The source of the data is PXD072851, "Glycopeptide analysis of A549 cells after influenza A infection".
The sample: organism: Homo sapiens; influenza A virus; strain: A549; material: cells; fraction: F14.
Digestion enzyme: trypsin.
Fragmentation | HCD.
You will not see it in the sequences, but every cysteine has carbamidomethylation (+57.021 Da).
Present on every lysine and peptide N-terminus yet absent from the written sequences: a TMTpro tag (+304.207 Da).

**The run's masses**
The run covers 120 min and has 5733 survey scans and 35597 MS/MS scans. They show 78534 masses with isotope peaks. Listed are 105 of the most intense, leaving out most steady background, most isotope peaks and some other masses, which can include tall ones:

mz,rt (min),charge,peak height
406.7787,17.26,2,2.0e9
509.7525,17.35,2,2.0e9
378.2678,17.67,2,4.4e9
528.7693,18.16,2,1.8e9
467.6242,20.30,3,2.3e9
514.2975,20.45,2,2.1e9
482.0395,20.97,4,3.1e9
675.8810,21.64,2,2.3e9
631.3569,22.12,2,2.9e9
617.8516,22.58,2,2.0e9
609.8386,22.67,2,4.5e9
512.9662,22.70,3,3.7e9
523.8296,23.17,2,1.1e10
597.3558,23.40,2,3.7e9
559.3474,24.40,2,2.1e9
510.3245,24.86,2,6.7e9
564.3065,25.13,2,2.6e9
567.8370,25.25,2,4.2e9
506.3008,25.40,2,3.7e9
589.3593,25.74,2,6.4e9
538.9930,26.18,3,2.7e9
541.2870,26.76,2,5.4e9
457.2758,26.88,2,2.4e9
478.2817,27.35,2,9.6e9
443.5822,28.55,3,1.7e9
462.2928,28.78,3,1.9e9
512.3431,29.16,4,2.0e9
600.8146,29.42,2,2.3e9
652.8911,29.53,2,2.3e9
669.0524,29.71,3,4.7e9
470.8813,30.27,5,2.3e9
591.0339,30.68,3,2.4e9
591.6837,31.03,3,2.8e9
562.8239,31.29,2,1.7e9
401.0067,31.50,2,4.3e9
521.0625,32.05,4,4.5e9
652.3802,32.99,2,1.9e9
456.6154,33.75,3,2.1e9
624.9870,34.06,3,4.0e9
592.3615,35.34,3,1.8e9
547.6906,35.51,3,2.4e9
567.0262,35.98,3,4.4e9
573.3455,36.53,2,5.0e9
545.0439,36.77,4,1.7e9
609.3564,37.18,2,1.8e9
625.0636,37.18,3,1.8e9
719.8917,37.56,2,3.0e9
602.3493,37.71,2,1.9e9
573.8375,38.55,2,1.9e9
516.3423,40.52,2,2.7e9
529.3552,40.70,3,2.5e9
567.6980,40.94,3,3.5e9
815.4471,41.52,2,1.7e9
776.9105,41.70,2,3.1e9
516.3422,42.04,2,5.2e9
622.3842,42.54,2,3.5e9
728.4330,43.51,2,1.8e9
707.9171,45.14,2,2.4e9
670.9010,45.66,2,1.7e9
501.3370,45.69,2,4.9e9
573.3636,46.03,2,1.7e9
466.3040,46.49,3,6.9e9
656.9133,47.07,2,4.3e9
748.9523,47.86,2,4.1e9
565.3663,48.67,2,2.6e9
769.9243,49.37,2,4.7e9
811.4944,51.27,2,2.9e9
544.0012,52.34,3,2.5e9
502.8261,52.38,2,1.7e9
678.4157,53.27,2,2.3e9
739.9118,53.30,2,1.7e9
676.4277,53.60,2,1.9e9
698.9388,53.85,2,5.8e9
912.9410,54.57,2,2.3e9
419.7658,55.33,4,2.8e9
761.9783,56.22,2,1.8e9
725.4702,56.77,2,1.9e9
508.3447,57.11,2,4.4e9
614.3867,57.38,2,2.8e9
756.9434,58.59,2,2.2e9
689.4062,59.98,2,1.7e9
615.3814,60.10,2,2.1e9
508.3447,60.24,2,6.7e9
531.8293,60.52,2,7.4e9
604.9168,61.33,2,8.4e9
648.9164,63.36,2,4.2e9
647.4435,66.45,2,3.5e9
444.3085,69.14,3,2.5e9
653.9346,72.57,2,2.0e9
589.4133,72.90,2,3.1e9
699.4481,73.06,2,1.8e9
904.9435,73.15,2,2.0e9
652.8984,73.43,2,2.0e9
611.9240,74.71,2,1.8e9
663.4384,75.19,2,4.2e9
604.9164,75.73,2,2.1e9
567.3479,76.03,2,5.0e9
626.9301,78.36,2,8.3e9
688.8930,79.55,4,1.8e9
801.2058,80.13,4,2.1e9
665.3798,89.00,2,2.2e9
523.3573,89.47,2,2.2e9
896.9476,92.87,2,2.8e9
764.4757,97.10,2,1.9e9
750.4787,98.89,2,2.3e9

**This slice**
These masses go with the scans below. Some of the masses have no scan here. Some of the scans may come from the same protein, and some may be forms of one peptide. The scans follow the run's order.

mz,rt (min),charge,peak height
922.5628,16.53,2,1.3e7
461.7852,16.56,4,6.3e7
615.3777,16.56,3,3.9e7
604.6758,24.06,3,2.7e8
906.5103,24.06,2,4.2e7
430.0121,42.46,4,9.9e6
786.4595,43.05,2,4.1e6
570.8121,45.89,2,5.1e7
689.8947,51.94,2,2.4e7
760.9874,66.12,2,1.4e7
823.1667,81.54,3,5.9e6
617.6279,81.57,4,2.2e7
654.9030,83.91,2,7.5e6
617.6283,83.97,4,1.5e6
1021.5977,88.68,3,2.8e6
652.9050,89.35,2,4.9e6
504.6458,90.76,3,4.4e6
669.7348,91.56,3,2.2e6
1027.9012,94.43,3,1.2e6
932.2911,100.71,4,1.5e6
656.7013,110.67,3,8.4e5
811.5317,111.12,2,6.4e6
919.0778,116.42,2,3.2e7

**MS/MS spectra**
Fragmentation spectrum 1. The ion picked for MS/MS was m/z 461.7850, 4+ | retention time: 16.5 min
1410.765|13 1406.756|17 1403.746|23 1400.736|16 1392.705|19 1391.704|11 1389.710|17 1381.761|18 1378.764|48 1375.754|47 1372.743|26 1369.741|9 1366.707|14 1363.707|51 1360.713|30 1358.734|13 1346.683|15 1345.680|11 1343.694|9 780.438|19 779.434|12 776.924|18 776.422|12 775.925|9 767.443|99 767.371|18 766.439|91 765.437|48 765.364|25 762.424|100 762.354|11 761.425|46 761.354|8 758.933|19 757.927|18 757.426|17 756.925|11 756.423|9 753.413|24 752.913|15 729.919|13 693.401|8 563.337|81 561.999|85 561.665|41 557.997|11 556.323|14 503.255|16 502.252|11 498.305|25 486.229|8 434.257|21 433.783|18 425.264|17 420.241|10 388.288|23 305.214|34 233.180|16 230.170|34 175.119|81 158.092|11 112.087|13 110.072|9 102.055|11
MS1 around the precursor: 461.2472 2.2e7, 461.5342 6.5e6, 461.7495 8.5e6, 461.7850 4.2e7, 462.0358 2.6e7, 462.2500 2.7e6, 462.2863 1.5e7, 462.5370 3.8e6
Best match: EKEQNKR
Posterior probability: 0.90
Also possible: n/a
From: Unconventional myosin-XVIIIa (MYO18A, Q92614) (or a close relative)
Labelled peaks:
175.119	y1
425.264	y4(2+)
434.257	b1
433.783	b2(2+)
498.305	b3(2+)
158.092	y1-NH3
102.055	immonium E
112.087	immonium R-NH3
305.214	tag ion

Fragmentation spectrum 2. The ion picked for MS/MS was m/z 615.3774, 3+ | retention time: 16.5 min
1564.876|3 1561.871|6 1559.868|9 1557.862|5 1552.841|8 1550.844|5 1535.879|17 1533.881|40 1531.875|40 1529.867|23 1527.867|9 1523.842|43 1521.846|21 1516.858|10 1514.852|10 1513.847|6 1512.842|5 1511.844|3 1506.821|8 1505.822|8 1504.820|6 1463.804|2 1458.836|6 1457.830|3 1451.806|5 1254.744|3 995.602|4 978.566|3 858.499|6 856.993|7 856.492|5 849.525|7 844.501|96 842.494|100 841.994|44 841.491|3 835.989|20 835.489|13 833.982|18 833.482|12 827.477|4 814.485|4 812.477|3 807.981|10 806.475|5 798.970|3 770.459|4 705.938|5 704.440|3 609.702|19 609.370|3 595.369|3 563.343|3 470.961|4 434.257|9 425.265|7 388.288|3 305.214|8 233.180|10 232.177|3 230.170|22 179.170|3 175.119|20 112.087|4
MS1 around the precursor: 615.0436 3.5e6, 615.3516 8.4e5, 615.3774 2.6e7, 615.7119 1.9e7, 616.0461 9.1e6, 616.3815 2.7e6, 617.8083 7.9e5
Same neutral mass as scan 1, at another charge and at about the same time. Shared peaks include scan 1's b1, y1 and y4(2+).
Best match: EKEQNKR
Posterior probability: 0.90
Also possible: n/a
From: Unconventional myosin-XVIIIa (MYO18A, Q92614) (or a close relative)
Labelled peaks:
175.119	y1
849.525	y4
425.265	y4(2+)
978.566	y5
705.938	y6(2+)
470.961	y6(3+)
434.257	b1
995.602	b3
704.440	y3-NH3
609.370	p-H2O(3+)
609.702	p-NH3(3+)
112.087	immonium R-NH3
305.214	tag ion

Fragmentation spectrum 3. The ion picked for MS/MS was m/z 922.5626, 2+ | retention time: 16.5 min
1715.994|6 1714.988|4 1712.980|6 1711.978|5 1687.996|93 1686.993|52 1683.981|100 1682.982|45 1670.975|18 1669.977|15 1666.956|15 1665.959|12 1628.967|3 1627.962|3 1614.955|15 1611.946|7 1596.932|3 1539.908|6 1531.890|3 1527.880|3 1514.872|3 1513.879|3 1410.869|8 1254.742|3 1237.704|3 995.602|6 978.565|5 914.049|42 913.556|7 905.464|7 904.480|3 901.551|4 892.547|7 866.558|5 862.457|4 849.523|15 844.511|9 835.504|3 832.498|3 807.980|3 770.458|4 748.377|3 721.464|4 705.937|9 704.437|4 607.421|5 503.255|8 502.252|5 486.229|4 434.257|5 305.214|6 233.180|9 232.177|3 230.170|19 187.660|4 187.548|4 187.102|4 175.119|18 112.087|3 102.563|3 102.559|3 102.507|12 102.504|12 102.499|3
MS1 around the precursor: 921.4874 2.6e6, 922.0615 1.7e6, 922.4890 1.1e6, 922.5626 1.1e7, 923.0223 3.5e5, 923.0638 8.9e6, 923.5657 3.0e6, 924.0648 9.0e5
Same neutral mass as scan 2, at another charge and at about the same time. The peaks in common include that scan's b1, b3, y1, y4, y5 and y6(2+).
Best match: EKEQNKR
Posterior probability: 0.99
Also possible: n/a
From: Unconventional myosin-XVIIIa (MYO18A, Q92614) (or a close relative)
Labelled peaks:
175.119	y1
607.421	y2
721.464	y3
849.523	y4
978.565	y5
1410.869	y6
705.937	y6(2+)
434.257	b1
866.558	b2
995.602	b3
1237.704	b5
835.504	b6(2+)
704.437	y3-NH3
832.498	y4-NH3
913.556	p-H2O(2+)
914.049	p-NH3(2+)
112.087	immonium R-NH3
305.214	tag ion

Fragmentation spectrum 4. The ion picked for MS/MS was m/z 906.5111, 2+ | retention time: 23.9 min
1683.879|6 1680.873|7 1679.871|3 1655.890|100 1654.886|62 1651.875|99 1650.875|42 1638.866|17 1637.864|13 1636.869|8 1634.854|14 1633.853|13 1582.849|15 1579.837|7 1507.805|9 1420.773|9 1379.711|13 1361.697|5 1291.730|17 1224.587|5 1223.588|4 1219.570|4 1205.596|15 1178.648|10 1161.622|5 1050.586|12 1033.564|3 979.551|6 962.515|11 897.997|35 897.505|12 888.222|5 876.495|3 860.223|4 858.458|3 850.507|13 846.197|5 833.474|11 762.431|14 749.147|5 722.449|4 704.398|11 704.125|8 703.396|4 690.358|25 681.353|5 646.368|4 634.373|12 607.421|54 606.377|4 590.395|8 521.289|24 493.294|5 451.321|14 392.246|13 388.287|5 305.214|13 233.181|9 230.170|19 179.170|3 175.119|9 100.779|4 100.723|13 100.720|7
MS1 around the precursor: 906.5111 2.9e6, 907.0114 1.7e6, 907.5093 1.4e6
Best match: SEIQAEQDRK
Posterior probability: 0.99
Also possible: n/a
From: MICOS complex subunit MIC60 (IMMT, Q16891)
Labelled peaks:
451.321	y1
607.421	y2
722.449	y3
850.507	y4
979.551	y5
1050.586	y6
1178.648	y7
1291.730	y8
646.368	y8(2+)
1420.773	y9
392.246	b1
521.289	b2
634.373	b3
762.431	b4
833.474	b5
962.515	b6
1205.596	b8
1361.697	b9
681.353	b9(2+)
590.395	y2-NH3
1033.564	y6-NH3
1161.622	y7-NH3
493.294	a2
606.377	a3
897.505	p-H2O(2+)
897.997	p-NH3(2+)
305.214	tag ion

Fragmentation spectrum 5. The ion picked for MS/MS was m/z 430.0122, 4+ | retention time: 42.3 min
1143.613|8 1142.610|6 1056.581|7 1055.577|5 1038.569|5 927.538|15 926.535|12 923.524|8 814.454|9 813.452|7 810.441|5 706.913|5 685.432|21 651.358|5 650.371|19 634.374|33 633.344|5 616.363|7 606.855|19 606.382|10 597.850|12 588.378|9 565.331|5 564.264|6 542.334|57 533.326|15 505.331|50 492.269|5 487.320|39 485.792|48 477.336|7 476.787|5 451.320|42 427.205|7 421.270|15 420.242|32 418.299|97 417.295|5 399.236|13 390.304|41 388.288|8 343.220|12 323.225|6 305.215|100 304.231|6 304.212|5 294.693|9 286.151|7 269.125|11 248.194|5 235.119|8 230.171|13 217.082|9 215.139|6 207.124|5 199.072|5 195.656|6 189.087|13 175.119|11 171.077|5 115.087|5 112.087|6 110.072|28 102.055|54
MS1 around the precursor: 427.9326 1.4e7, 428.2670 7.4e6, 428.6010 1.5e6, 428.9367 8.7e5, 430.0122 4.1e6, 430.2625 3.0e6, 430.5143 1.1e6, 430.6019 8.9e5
Best match: LSELERPHK
Posterior probability: 0.99
Also possible: n/a
From: Elongin-A (ELOA, Q14241)
Labelled peaks:
451.320	y1
588.378	y2
294.693	y2(2+)
685.432	y3
343.220	y3(2+)
421.270	y4(2+)
485.792	y5(2+)
542.334	y6(2+)
606.855	y7(2+)
650.371	y8(2+)
418.299	b1
505.331	b2
634.374	b3
565.331	b7(2+)
476.787	y5-H2O(2+)
533.326	y6-H2O(2+)
597.850	y7-H2O(2+)
487.320	b2-H2O
616.363	b3-H2O
390.304	a1
477.336	a2
606.382	a3
189.087	int(SE-CO)
199.072	int(SE-H2O)
207.124	int(PH-CO)
217.082	int(SE)
235.119	int(PH)
286.151	int(ER)
399.236	int(LER)
102.055	immonium E
110.072	immonium H
112.087	immonium R-NH3
305.215	tag ion

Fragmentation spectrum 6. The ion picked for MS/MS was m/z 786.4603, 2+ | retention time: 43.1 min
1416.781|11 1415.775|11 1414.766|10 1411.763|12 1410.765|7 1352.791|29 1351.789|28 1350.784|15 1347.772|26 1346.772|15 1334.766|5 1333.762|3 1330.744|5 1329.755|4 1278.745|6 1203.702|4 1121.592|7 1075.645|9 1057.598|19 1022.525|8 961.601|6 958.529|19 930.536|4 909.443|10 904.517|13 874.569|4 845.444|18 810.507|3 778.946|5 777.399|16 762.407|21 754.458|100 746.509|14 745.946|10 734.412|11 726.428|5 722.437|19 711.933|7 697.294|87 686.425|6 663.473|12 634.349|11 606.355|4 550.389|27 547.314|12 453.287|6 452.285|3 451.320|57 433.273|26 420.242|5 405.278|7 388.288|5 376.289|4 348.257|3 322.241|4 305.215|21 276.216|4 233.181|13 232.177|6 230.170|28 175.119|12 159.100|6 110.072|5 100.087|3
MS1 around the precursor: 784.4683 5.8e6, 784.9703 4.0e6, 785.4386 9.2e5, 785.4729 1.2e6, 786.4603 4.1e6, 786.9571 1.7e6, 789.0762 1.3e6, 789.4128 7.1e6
Best match: QNSQM[Oxidation]IVK
Posterior probability: 0.99
Also possible: n/a
From: Unconventional myosin-XVIIIa (MYO18A, Q92614)
Labelled peaks:
451.320	y1
550.389	y2
663.473	y3
810.507	y4
433.273	b1
547.314	b2
634.349	b3
762.407	b4
909.443	b5
1022.525	b6
1121.592	b7
746.509	y4-CH4SO
874.569	y5-CH4SO
961.601	y6-CH4SO
1075.645	y7-CH4SO
845.444	b5-CH4SO
958.529	b6-CH4SO
1057.598	b7-CH4SO
405.278	a1
606.355	a3
734.412	a4
754.458	p-CH4SO(2+)
305.215	tag ion

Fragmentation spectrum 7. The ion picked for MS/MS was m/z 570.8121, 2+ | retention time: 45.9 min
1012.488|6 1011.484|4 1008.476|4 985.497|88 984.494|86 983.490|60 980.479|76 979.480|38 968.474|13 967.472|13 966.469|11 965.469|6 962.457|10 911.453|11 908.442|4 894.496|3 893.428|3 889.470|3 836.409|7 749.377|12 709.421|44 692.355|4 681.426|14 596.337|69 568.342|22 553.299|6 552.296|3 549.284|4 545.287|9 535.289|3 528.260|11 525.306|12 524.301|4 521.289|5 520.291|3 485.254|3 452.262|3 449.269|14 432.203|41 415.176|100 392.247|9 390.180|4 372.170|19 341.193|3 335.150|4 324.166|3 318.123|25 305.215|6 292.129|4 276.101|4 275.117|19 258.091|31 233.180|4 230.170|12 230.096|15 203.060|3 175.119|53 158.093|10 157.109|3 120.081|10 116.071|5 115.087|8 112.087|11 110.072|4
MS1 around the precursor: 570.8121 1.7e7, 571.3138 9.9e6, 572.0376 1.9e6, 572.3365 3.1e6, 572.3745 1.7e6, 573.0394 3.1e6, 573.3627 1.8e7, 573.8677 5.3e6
Best match: SGFLPCR
Posterior probability: 0.99
Also possible: n/a
From: Broad substrate specificity ATP-binding cassette transporter ABCG2 (ABCG2, Q9UNQ0)
Labelled peaks:
175.119	y1
335.150	y2
432.203	y3
545.287	y4
692.355	y5
749.377	y6
392.247	b1
449.269	b2
596.337	b3
709.421	b4
157.109	y1-H2O
158.093	y1-NH3
318.123	y2-NH3
415.176	y3-NH3
528.260	y4-NH3
568.342	a3
681.426	a4
112.087	immonium R-NH3
120.081	immonium F
305.215	tag ion

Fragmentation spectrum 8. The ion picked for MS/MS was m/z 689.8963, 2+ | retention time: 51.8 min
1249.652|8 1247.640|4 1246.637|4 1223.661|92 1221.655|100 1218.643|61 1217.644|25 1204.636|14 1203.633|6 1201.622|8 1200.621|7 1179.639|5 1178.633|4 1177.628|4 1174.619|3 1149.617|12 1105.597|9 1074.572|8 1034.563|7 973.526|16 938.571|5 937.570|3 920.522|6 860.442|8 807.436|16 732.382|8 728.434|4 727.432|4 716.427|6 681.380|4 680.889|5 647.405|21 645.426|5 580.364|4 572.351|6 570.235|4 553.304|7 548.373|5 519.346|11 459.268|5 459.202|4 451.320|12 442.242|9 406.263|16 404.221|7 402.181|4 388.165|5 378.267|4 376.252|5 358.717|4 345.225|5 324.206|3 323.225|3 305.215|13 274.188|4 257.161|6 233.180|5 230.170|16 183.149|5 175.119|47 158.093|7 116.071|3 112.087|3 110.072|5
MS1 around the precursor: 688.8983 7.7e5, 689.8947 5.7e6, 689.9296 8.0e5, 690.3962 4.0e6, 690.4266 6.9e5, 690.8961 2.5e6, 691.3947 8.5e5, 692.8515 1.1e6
Best match: TLQCLNAVR
Posterior probability: 0.99
Also possible: n/a
From: Nucleoporin NUP188 (NUP188, Q5SRE5)
Labelled peaks:
175.119	y1
274.188	y2
345.225	y3
459.268	y4
572.351	y5
732.382	y6
860.442	y7
973.526	y8
406.263	b1
519.346	b2
647.405	b3
807.436	b4
920.522	b5
1034.563	b6
1105.597	b7
158.093	y1-NH3
257.161	y2-NH3
442.242	y4-NH3
378.267	a1
680.889	p-H2O(2+)
681.380	p-NH3(2+)
388.165	int(CLN)
402.181	int(LQC)
459.202	int(CLNA)
112.087	immonium R-NH3
305.215	tag ion

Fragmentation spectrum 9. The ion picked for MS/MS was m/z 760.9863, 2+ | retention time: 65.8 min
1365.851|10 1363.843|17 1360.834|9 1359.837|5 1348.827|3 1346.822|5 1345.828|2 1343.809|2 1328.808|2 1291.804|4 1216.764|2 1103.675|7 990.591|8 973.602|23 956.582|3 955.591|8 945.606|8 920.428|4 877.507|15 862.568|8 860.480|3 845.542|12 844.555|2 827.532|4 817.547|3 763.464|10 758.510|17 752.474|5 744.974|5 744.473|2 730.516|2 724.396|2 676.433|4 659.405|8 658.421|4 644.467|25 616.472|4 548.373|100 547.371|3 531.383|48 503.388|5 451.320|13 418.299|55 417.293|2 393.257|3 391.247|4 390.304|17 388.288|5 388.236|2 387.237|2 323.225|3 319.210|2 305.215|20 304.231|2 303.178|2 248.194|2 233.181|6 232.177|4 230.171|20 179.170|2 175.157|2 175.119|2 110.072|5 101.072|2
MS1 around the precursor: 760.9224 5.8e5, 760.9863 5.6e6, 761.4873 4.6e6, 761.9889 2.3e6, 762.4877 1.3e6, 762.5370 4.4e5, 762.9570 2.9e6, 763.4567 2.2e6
Best match: LLINSQPK
Posterior probability: 0.99
Also possible: n/a
From: NOP protein chaperone 1 (NOPCHAP1, Q8N5I9)
Labelled peaks:
451.320	y1
548.373	y2
676.433	y3
763.464	y4
877.507	y5
990.591	y6
1103.675	y7
418.299	b1
531.383	b2
644.467	b3
758.510	b4
845.542	b5
973.602	b6
658.421	y3-H2O
659.405	y3-NH3
860.480	y5-NH3
827.532	b5-H2O
955.591	b6-H2O
956.582	b6-NH3
390.304	a1
503.388	a2
616.472	a3
730.516	a4
817.547	a5
945.606	a6
752.474	p-NH3(2+)
101.072	immonium Q
305.215	tag ion

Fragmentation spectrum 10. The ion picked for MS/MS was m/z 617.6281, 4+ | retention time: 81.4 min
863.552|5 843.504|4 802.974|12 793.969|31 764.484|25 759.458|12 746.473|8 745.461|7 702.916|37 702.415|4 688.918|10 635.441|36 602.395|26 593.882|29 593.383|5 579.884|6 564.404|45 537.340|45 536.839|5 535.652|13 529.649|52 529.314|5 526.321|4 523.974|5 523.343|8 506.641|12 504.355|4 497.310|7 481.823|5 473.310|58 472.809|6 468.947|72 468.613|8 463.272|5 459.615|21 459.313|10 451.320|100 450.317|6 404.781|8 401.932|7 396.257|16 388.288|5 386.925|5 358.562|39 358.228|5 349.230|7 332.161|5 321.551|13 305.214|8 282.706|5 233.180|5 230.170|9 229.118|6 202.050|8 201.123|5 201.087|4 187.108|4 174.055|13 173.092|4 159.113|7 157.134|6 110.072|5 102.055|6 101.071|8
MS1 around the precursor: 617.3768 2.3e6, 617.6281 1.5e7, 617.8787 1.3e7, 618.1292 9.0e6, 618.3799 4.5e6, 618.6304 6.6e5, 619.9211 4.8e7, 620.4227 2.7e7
Best match: KAHQLW[Dioxidation]LSVEALK
Posterior probability: 0.90
Also possible: n/a
From: MICOS complex subunit MIC60 (IMMT, Q16891)
Labelled peaks:
451.320	y1
564.404	y2
282.706	y2(2+)
635.441	y3
764.484	y4
863.552	y5
404.781	b2(2+)
473.310	b3(2+)
537.340	b4(2+)
358.562	b4(3+)
593.882	b5(2+)
396.257	b5(3+)
702.916	b6(2+)
468.947	b6(3+)
759.458	b7(2+)
506.641	b7(3+)
802.974	b8(2+)
535.652	b8(3+)
746.473	y4-H2O
793.969	b8-H2O(2+)
843.504	b9-H2O(2+)
159.113	int(SV-CO)
173.092	int(EA-CO)
187.108	int(SV)
201.087	int(EA)
201.123	int(LS)
229.118	int(VE)
332.161	int(LW[Dioxidation])
101.071	immonium Q
102.055	immonium E
110.072	immonium H
305.214	tag ion

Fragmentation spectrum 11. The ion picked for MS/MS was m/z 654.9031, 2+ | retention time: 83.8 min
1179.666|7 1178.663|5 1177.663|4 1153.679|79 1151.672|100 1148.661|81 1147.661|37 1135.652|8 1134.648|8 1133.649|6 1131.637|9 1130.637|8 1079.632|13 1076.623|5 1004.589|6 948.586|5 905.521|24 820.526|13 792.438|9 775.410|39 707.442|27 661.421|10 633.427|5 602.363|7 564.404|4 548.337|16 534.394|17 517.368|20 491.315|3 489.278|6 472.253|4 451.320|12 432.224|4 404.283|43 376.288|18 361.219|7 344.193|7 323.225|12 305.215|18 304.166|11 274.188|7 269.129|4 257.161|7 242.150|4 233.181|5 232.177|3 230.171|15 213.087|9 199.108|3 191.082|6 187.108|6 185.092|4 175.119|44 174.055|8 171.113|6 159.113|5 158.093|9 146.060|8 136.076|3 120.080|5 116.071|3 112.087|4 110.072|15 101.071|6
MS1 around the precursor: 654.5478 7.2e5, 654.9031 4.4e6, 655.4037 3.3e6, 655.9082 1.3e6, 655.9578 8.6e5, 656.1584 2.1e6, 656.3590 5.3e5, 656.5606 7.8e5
Best match: VIW[Trp->Kynurenin]LQSVR
Posterior probability: 0.90
Also possible: n/a
From: Chaperone Ric-8A (RIC8A, Q9NPQ8)
Labelled peaks:
175.119	y1
274.188	y2
361.219	y3
489.278	y4
602.363	y5
792.438	y6
905.521	y7
404.283	b1
517.368	b2
707.442	b3
820.526	b4
948.586	b5
158.093	y1-NH3
257.161	y2-NH3
344.193	y3-NH3
472.253	y4-NH3
775.410	y6-NH3
376.288	a1
432.224	int(W[Trp->Kynurenin]LQ)
101.071	immonium Q
112.087	immonium R-NH3
305.215	tag ion

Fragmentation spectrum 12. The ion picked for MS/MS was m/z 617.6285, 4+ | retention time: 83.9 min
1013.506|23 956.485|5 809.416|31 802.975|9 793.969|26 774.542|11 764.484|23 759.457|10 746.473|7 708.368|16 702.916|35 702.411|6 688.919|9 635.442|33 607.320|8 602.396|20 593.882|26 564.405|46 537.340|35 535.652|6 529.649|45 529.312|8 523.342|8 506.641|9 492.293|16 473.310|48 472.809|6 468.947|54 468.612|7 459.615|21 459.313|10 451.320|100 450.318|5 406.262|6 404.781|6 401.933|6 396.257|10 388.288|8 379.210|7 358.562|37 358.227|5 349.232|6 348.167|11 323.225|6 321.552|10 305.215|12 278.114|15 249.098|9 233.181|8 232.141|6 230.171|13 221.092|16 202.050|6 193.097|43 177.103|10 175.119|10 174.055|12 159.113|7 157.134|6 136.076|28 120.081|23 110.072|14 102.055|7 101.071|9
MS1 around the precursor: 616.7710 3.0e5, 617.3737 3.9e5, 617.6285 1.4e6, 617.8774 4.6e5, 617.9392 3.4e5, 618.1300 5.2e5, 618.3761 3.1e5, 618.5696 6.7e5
The same precursor as scan 10, but 2 min later. The peaks in common include scan 10's b7(2+), b7(3+), b8(2+), b8(3+), y1, y2, y3 and y4.
Best match: KAHQLW[Dioxidation]LSVEALK
Posterior probability: 0.90
Also possible: n/a
From: MICOS complex subunit MIC60 (IMMT, Q16891)
Labelled peaks:
451.320	y1
564.405	y2
635.442	y3
764.484	y4
404.781	b2(2+)
473.310	b3(2+)
537.340	b4(2+)
358.562	b4(3+)
593.882	b5(2+)
396.257	b5(3+)
702.916	b6(2+)
468.947	b6(3+)
759.457	b7(2+)
506.641	b7(3+)
802.975	b8(2+)
535.652	b8(3+)
746.473	y4-H2O
793.969	b8-H2O(2+)
379.210	int(HQL)
101.071	immonium Q
102.055	immonium E
110.072	immonium H
305.215	tag ion

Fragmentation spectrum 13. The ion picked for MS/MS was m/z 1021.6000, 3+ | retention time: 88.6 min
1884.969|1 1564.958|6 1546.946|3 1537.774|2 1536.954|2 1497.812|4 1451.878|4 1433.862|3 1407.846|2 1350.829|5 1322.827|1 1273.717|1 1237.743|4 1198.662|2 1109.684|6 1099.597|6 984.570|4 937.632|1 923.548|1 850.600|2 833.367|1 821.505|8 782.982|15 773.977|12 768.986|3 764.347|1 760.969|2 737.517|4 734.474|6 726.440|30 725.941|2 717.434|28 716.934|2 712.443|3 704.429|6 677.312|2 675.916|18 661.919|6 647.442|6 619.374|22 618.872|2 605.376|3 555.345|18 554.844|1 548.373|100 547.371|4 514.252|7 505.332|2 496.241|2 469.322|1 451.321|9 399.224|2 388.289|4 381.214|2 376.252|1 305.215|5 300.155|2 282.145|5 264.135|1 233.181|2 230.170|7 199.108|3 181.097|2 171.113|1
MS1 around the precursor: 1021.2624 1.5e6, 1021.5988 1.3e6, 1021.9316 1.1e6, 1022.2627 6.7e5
Best match: KLSGDQITLPTTVDYSSVPK selected as M+1
Posterior probability: 0.90
Also possible: n/a
From: Receptor-binding cancer antigen expressed on SiSo cells (EBAG9, O00559)
Labelled peaks:
451.321	y1
548.373	y2
647.442	y3
734.474	y4
821.505	y5
984.570	y6
1099.597	y7
1198.662	y8
1497.812	y11
737.517	b1
850.600	b2
937.632	b3
469.322	b3(2+)
1109.684	b5
555.345	b5(2+)
1237.743	b6
619.374	b6(2+)
1350.829	b7
675.916	b7(2+)
1451.878	b8
726.440	b8(2+)
1564.958	b9
782.982	b9(2+)
1433.862	b8-H2O
1546.946	b9-H2O
773.977	b9-H2O(2+)
923.548	b12-H2O(2+)
1322.827	a7
1536.954	a9
171.113	int(PT-CO)
181.097	int(PT-H2O)
199.108	int(PT)
282.145	int(PTT-H2O)
300.155	int(PTT)
399.224	int(PTTV)
514.252	int(PTTVD)
677.312	int(PTTVDY)
305.215	tag ion

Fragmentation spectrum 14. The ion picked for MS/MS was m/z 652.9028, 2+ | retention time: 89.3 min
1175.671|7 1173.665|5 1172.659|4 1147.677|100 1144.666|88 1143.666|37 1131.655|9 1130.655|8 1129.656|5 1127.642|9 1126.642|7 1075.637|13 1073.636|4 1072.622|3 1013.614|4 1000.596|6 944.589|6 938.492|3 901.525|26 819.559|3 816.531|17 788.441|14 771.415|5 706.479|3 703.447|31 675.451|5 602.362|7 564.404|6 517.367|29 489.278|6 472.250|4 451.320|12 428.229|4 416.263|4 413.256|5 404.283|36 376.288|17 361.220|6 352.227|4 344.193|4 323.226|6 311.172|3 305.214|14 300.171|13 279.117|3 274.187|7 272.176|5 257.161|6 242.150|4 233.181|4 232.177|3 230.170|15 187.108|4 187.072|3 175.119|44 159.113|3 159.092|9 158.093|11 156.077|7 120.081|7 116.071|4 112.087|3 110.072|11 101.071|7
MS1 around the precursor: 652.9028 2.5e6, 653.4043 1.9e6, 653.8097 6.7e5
Relative to scan 11, this peptide measures about 4.00 Da lighter. The peaks in common include scan 11's b1, b2, y1, y2, y3, y4 and y5. Moved by the same mass: scan 11's b3 to 703.447, b4 to 816.531, b5 to 944.589, y6 to 788.441, y7 to 901.525.
Best match: VIWLQSVR
Posterior probability: 0.99
Also possible: n/a
From: Chaperone Ric-8A (RIC8A, Q9NPQ8)
Labelled peaks:
175.119	y1
274.187	y2
361.220	y3
489.278	y4
602.362	y5
788.441	y6
901.525	y7
404.283	b1
517.367	b2
703.447	b3
816.531	b4
944.589	b5
158.093	y1-NH3
257.161	y2-NH3
344.193	y3-NH3
472.250	y4-NH3
771.415	y6-NH3
1013.614	b6-H2O
376.288	a1
675.451	a3
413.256	int(IWL)
428.229	int(WLQ)
101.071	immonium Q
112.087	immonium R-NH3
159.092	immonium W
305.214	tag ion

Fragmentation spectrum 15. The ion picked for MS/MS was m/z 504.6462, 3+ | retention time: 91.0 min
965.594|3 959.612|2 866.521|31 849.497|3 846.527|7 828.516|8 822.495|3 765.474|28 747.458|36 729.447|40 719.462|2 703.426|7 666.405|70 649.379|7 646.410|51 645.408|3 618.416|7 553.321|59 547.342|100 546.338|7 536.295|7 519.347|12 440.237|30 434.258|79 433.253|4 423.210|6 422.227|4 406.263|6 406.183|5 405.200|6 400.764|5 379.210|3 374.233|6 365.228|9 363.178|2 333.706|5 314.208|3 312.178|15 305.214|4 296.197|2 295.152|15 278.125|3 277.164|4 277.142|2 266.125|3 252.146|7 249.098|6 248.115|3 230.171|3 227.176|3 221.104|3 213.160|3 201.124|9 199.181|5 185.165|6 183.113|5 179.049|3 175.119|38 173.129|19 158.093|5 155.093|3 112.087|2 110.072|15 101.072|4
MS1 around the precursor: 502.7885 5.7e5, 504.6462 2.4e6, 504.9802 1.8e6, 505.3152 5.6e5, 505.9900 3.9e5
Best match: ELVTVLLQHR
Posterior probability: 0.99
Also possible: n/a
From: Acyl-CoA-binding domain-containing protein 6 (ACBD6, Q9BR61)
Labelled peaks:
175.119	y1
312.178	y2
440.237	y3
553.321	y4
277.164	y4(2+)
666.405	y5
333.706	y5(2+)
765.474	y6
866.521	y7
965.594	y8
434.258	b1
547.342	b2
646.410	b3
747.458	b4
846.527	b5
959.612	b6
158.093	y1-NH3
295.152	y2-NH3
422.227	y3-H2O
423.210	y3-NH3
536.295	y4-NH3
649.379	y5-NH3
849.497	y7-NH3
729.447	b4-H2O
828.516	b5-H2O
406.263	a1
519.347	a2
618.416	a3
719.462	a4
173.129	int(VT-CO)
183.113	int(VT-H2O)
185.165	int(LV-CO)
199.181	int(LL-CO)
201.124	int(VT)
213.160	int(LV)
227.176	int(LL)
266.125	int(QH)
296.197	int(LVT-H2O)
314.208	int(LVT)
379.210	int(LQH)
101.072	immonium Q
110.072	immonium H
112.087	immonium R-NH3
305.214	tag ion

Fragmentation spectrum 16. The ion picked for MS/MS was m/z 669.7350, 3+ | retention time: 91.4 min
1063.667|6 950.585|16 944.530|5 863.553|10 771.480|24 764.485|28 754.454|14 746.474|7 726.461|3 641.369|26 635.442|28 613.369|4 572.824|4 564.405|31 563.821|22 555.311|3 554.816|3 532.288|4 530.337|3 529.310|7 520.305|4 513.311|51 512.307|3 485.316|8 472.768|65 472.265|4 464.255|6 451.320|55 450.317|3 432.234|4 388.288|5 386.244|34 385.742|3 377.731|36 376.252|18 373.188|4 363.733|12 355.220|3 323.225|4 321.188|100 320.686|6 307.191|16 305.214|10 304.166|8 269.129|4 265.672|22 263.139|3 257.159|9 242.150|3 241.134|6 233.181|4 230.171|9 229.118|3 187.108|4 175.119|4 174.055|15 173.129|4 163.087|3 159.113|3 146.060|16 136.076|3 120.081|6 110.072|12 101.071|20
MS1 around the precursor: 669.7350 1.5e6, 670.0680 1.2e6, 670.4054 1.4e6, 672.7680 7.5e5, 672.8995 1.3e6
Compared with scan 10, the neutral mass is about 460.30 Da lighter. Shared peaks include scan 10's y1, y2, y3, y4 and y5. Shifted by that mass, divided by the ion's charge: scan 10's b6(2+) to 472.768 (b5(2+) here), b7(2+) to 529.310 (b6(2+) here), b8(2+) to 572.824 (b7(2+) here).
Best match: AHQLW[Trp->Kynurenin]LSVEALK
Posterior probability: 0.90
Also possible: n/a
From: MICOS complex subunit MIC60 (IMMT, Q16891)
Labelled peaks:
451.320	y1
564.405	y2
635.442	y3
764.485	y4
863.553	y5
950.585	y6
1063.667	y7
376.252	b1
513.311	b2
257.159	b2(2+)
641.369	b3
321.188	b3(2+)
754.454	b4
377.731	b4(2+)
944.530	b5
472.768	b5(2+)
529.310	b6(2+)
572.824	b7(2+)
746.474	y4-H2O
464.255	b5-NH3(2+)
520.305	b6-H2O(2+)
563.821	b7-H2O(2+)
485.316	a2
613.369	a3
726.461	a4
159.113	int(SV-CO)
187.108	int(SV)
229.118	int(VE)
242.150	int(QL)
304.166	int(LW[Trp->Kynurenin])
101.071	immonium Q
110.072	immonium H
305.214	tag ion

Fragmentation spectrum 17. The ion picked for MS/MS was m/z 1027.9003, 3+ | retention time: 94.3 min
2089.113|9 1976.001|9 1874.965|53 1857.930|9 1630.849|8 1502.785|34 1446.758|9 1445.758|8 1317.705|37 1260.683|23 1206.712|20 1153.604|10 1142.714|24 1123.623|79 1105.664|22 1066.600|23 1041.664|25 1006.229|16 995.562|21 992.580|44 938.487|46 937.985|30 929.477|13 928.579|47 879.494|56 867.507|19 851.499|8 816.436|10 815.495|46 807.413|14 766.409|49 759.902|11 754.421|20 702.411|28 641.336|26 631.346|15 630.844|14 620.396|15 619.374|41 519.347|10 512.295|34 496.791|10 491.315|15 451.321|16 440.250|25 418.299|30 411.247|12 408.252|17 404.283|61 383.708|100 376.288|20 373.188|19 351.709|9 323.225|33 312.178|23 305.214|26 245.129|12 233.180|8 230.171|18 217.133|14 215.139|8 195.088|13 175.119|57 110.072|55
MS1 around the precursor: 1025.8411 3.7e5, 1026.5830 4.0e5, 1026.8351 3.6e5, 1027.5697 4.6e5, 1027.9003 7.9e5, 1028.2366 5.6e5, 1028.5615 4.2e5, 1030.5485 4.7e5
Best match: VSQM[Oxidation]LILTPFQGQGHGAQLLETVHR selected as M+1
Posterior probability: 0.99
Also possible: n/a
From: Histone acetyltransferase type B catalytic subunit (HAT1, O14929)
Labelled peaks:
175.119	y1
312.178	y2
411.247	y3
512.295	y4
641.336	y5
754.421	y6
867.507	y7
995.562	y8
1066.600	y9
1123.623	y10
1260.683	y11
630.844	y11(2+)
1317.705	y12
1445.758	y13
1502.785	y14
1630.849	y15
1874.965	y17
937.985	y17(2+)
1976.001	y18
2089.113	y19
404.283	b1
491.315	b2
619.374	b3
766.409	b4
879.494	b5
992.580	b6
1105.664	b7
1206.712	b8
807.413	y15-NH3(2+)
1857.930	y17-NH3
929.477	y17-NH3(2+)
702.411	b4-CH4SO
815.495	b5-CH4SO
928.579	b6-CH4SO
1041.664	b7-CH4SO
1142.714	b8-CH4SO
376.288	a1
851.499	a5
1006.229	p-CH4SO(3+)
195.088	int(GH)
215.139	int(LT)
217.133	int(PF-CO)
245.129	int(PF)
373.188	int(PFQ)
110.072	immonium H
305.214	tag ion
631.346	y11(2+)+i
938.487	y17(2+)+i
1446.758	y13+i

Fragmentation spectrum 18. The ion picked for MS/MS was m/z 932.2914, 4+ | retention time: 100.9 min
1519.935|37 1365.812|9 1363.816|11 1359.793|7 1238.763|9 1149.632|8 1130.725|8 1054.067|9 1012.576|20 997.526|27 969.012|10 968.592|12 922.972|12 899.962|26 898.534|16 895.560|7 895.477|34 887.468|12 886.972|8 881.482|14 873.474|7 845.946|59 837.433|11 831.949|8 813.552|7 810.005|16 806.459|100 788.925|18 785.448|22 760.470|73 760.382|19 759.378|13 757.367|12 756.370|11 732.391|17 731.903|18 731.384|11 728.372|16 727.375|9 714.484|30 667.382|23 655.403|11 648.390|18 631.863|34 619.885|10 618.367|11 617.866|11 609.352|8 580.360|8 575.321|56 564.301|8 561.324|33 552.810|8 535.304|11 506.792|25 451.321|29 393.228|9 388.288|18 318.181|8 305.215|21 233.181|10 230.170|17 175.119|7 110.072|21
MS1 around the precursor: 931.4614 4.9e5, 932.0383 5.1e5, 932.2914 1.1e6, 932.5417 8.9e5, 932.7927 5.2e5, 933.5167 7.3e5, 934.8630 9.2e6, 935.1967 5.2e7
Best match: TELHLNHLAENNVFGIVPLAKPEEK selected as M+1
Posterior probability: 0.99
Also possible: n/a
From: Unconventional myosin-XVIIIa (MYO18A, Q92614)
Labelled peaks:
451.321	y1
580.360	y2
806.459	y4
1238.763	y5
619.885	y5(2+)
655.403	y6(2+)
1519.935	y8
760.470	y8(2+)
810.005	y9(2+)
968.592	y12(2+)
535.304	b2
648.390	b3
785.448	b4
393.228	b4(2+)
898.534	b5
1012.576	b6
506.792	b6(2+)
1149.632	b7
575.321	b7(2+)
631.863	b8(2+)
667.382	b9(2+)
731.903	b10(2+)
788.925	b11(2+)
845.946	b12(2+)
564.301	b12(3+)
895.477	b13(2+)
969.012	b14(2+)
997.526	b15(2+)
1054.067	b16(2+)
837.433	b12-NH3(2+)
886.972	b13-NH3(2+)
318.181	int(FGI)
714.484	int(PLAK)
110.072	immonium H
305.215	tag ion
887.468	b13-NH3(2+)+i

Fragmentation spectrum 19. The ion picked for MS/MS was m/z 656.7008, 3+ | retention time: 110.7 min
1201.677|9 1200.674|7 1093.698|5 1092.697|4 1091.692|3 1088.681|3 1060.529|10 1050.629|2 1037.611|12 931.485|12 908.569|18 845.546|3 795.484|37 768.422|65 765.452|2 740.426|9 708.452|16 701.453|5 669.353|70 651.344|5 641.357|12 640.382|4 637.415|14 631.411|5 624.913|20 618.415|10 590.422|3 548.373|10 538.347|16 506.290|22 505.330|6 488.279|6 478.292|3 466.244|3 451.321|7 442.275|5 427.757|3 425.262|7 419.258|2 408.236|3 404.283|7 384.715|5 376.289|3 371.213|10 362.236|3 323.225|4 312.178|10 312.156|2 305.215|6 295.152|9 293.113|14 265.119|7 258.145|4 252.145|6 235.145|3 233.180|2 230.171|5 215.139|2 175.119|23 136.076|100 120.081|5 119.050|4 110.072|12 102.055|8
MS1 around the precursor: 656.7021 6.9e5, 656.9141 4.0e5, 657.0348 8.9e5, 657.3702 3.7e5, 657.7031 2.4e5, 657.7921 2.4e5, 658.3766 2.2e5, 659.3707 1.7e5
Best match: GGSYVYELSAVLIHR
Posterior probability: 0.99
Also possible: n/a
From: Ubiquitin carboxyl-terminal hydrolase 48 (USP48, Q86UV5)
Labelled peaks:
175.119	y1
312.178	y2
425.262	y3
538.347	y4
637.415	y5
708.452	y6
795.484	y7
908.569	y8
1037.611	y9
1200.674	y10
362.236	b1
419.258	b2
506.290	b3
669.353	b4
768.422	b5
931.485	b6
1060.529	b7
295.152	y2-NH3
408.236	y3-NH3
488.279	b3-H2O
651.344	b4-H2O
478.292	a3
641.357	a4
740.426	a5
258.145	int(SAV)
265.119	int(YE-CO)
293.113	int(YE)
102.055	immonium E
110.072	immonium H
136.076	immonium Y
305.215	tag ion
1201.677	y10+i

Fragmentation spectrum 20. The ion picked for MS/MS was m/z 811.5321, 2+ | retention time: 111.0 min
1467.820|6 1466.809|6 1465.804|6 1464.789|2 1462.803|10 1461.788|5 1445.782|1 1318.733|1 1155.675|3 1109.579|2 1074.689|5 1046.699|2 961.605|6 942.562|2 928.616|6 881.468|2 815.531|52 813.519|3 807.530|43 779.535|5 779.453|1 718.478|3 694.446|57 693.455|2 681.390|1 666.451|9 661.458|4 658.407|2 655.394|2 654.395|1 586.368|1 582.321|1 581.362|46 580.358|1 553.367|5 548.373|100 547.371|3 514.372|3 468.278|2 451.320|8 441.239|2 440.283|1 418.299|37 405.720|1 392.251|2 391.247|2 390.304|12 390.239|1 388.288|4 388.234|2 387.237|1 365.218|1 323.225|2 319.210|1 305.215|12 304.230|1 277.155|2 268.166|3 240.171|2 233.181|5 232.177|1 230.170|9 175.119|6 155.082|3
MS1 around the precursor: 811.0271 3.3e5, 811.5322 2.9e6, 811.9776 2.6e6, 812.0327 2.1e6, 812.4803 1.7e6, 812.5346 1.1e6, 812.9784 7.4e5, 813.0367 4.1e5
Best match: LYIIPGIPK
Posterior probability: 0.99
Also possible: n/a
From: m7GpppN-mRNA hydrolase (DCP2, Q8IU60)
Labelled peaks:
451.320	y1
548.373	y2
661.458	y3
718.478	y4
815.531	y5
928.616	y6
418.299	b1
581.362	b2
694.446	b3
807.530	b4
961.605	b6
1074.689	b7
390.304	a1
553.367	a2
666.451	a3
779.535	a4
1046.699	a7
155.082	int(PG)
268.166	int(IPG)
277.155	int(YI)
365.218	int(PGIP)
390.239	int(YII)
305.215	tag ion
Further peaks fit a co-eluting peptide: YNVEAVELLIR [z=2] - y1 175.119, y4 514.372, b2 582.321, b3 681.390, y7 813.519, b5 881.468, y8 942.562, b7 1109.579, y10 1155.675

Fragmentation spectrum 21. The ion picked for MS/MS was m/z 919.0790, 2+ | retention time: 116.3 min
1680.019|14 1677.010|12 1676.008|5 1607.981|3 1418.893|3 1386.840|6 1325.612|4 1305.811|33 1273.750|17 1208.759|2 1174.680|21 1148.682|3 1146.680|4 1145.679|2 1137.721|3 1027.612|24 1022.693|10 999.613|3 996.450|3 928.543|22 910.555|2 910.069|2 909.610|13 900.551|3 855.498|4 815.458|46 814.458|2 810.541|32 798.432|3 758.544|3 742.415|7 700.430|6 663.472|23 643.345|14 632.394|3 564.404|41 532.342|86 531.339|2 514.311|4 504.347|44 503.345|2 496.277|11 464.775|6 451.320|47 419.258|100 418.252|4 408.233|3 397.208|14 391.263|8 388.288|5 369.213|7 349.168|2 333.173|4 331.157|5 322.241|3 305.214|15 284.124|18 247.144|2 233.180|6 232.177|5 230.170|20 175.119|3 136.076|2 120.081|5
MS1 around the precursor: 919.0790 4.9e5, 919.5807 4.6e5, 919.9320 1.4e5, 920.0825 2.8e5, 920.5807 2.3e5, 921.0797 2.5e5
Best match: NIPADIVFVLK
Posterior probability: 0.99
Also possible: n/a
From: DnaJ homolog subfamily B member 1 (DNAJB1, P25685) (or a close relative)
Labelled peaks:
451.320	y1
564.404	y2
663.472	y3
810.541	y4
909.610	y5
1022.693	y6
1137.721	y7
1208.759	y8
1305.811	y9
1418.893	y10
419.258	b1
532.342	b2
700.430	b4
815.458	b5
928.543	b6
1027.612	b7
1174.680	b8
1273.750	b9
1386.840	b10
798.432	b5-NH3
391.263	a1
504.347	a2
900.551	a6
999.613	a7
1146.680	a8
910.069	p-H2O(2+)
910.555	p-NH3(2+)
247.144	int(VF)
284.124	int(PAD)
397.208	int(IPAD)
496.277	int(PADIV)
643.345	int(PADIVF)
120.081	immonium F
305.214	tag ion

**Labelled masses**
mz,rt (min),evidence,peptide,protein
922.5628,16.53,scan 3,EKEQNKR,MYO18A (or a close relative)
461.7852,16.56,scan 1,EKEQNKR,MYO18A (or a close relative)
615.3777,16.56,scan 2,EKEQNKR,MYO18A (or a close relative)
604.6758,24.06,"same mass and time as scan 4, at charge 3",SEIQAEQDRK,IMMT
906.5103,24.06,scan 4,SEIQAEQDRK,IMMT
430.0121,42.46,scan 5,LSELERPHK,ELOA
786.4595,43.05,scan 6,QNSQM[Oxidation]IVK,MYO18A
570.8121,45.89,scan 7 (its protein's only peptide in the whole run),SGFLPCR,ABCG2 (rests on one peptide)
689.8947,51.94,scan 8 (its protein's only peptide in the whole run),TLQCLNAVR,NUP188 (rests on one peptide)
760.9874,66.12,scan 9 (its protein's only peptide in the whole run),LLINSQPK,NOPCHAP1 (rests on one peptide)
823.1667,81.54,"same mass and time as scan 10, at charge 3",KAHQLW[Dioxidation]LSVEALK,IMMT
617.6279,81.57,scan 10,KAHQLW[Dioxidation]LSVEALK,IMMT
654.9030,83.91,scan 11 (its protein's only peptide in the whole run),VIW[Trp->Kynurenin]LQSVR,RIC8A (rests on one peptide)
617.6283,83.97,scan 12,KAHQLW[Dioxidation]LSVEALK,IMMT
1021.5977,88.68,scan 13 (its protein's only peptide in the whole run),KLSGDQITLPTTVDYSSVPK selected as M+1,EBAG9 (rests on one peptide)
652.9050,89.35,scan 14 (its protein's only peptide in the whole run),VIWLQSVR,RIC8A (rests on one peptide)
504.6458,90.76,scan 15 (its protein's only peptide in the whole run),ELVTVLLQHR,ACBD6 (rests on one peptide)
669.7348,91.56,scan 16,AHQLW[Trp->Kynurenin]LSVEALK,IMMT
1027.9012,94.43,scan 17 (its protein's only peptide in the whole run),VSQM[Oxidation]LILTPFQGQGHGAQLLETVHR selected as M+1,HAT1 (rests on one peptide)
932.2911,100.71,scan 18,TELHLNHLAENNVFGIVPLAKPEEK selected as M+1,MYO18A
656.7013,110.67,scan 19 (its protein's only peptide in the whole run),GGSYVYELSAVLIHR,USP48 (rests on one peptide)
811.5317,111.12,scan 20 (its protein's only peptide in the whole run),LYIIPGIPK,DCP2 (rests on one peptide)
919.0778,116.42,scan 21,NIPADIVFVLK,DNAJB1 (or a close relative)

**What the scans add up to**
- Scans 1, 2, 3, 6 and 18: 3 peptides of Unconventional myosin-XVIIIa (MYO18A, Q92614). These scans cover residues 130-137, 611-635 and 1869-1875 of its 2054 residues. 1 of the peptides could also come from a close relative.
- Scans 4, 10, 12 and 16: 3 peptides of MICOS complex subunit MIC60 (IMMT, Q16891). These scans cover residues 458-467 and 565-577 of its 758 residues.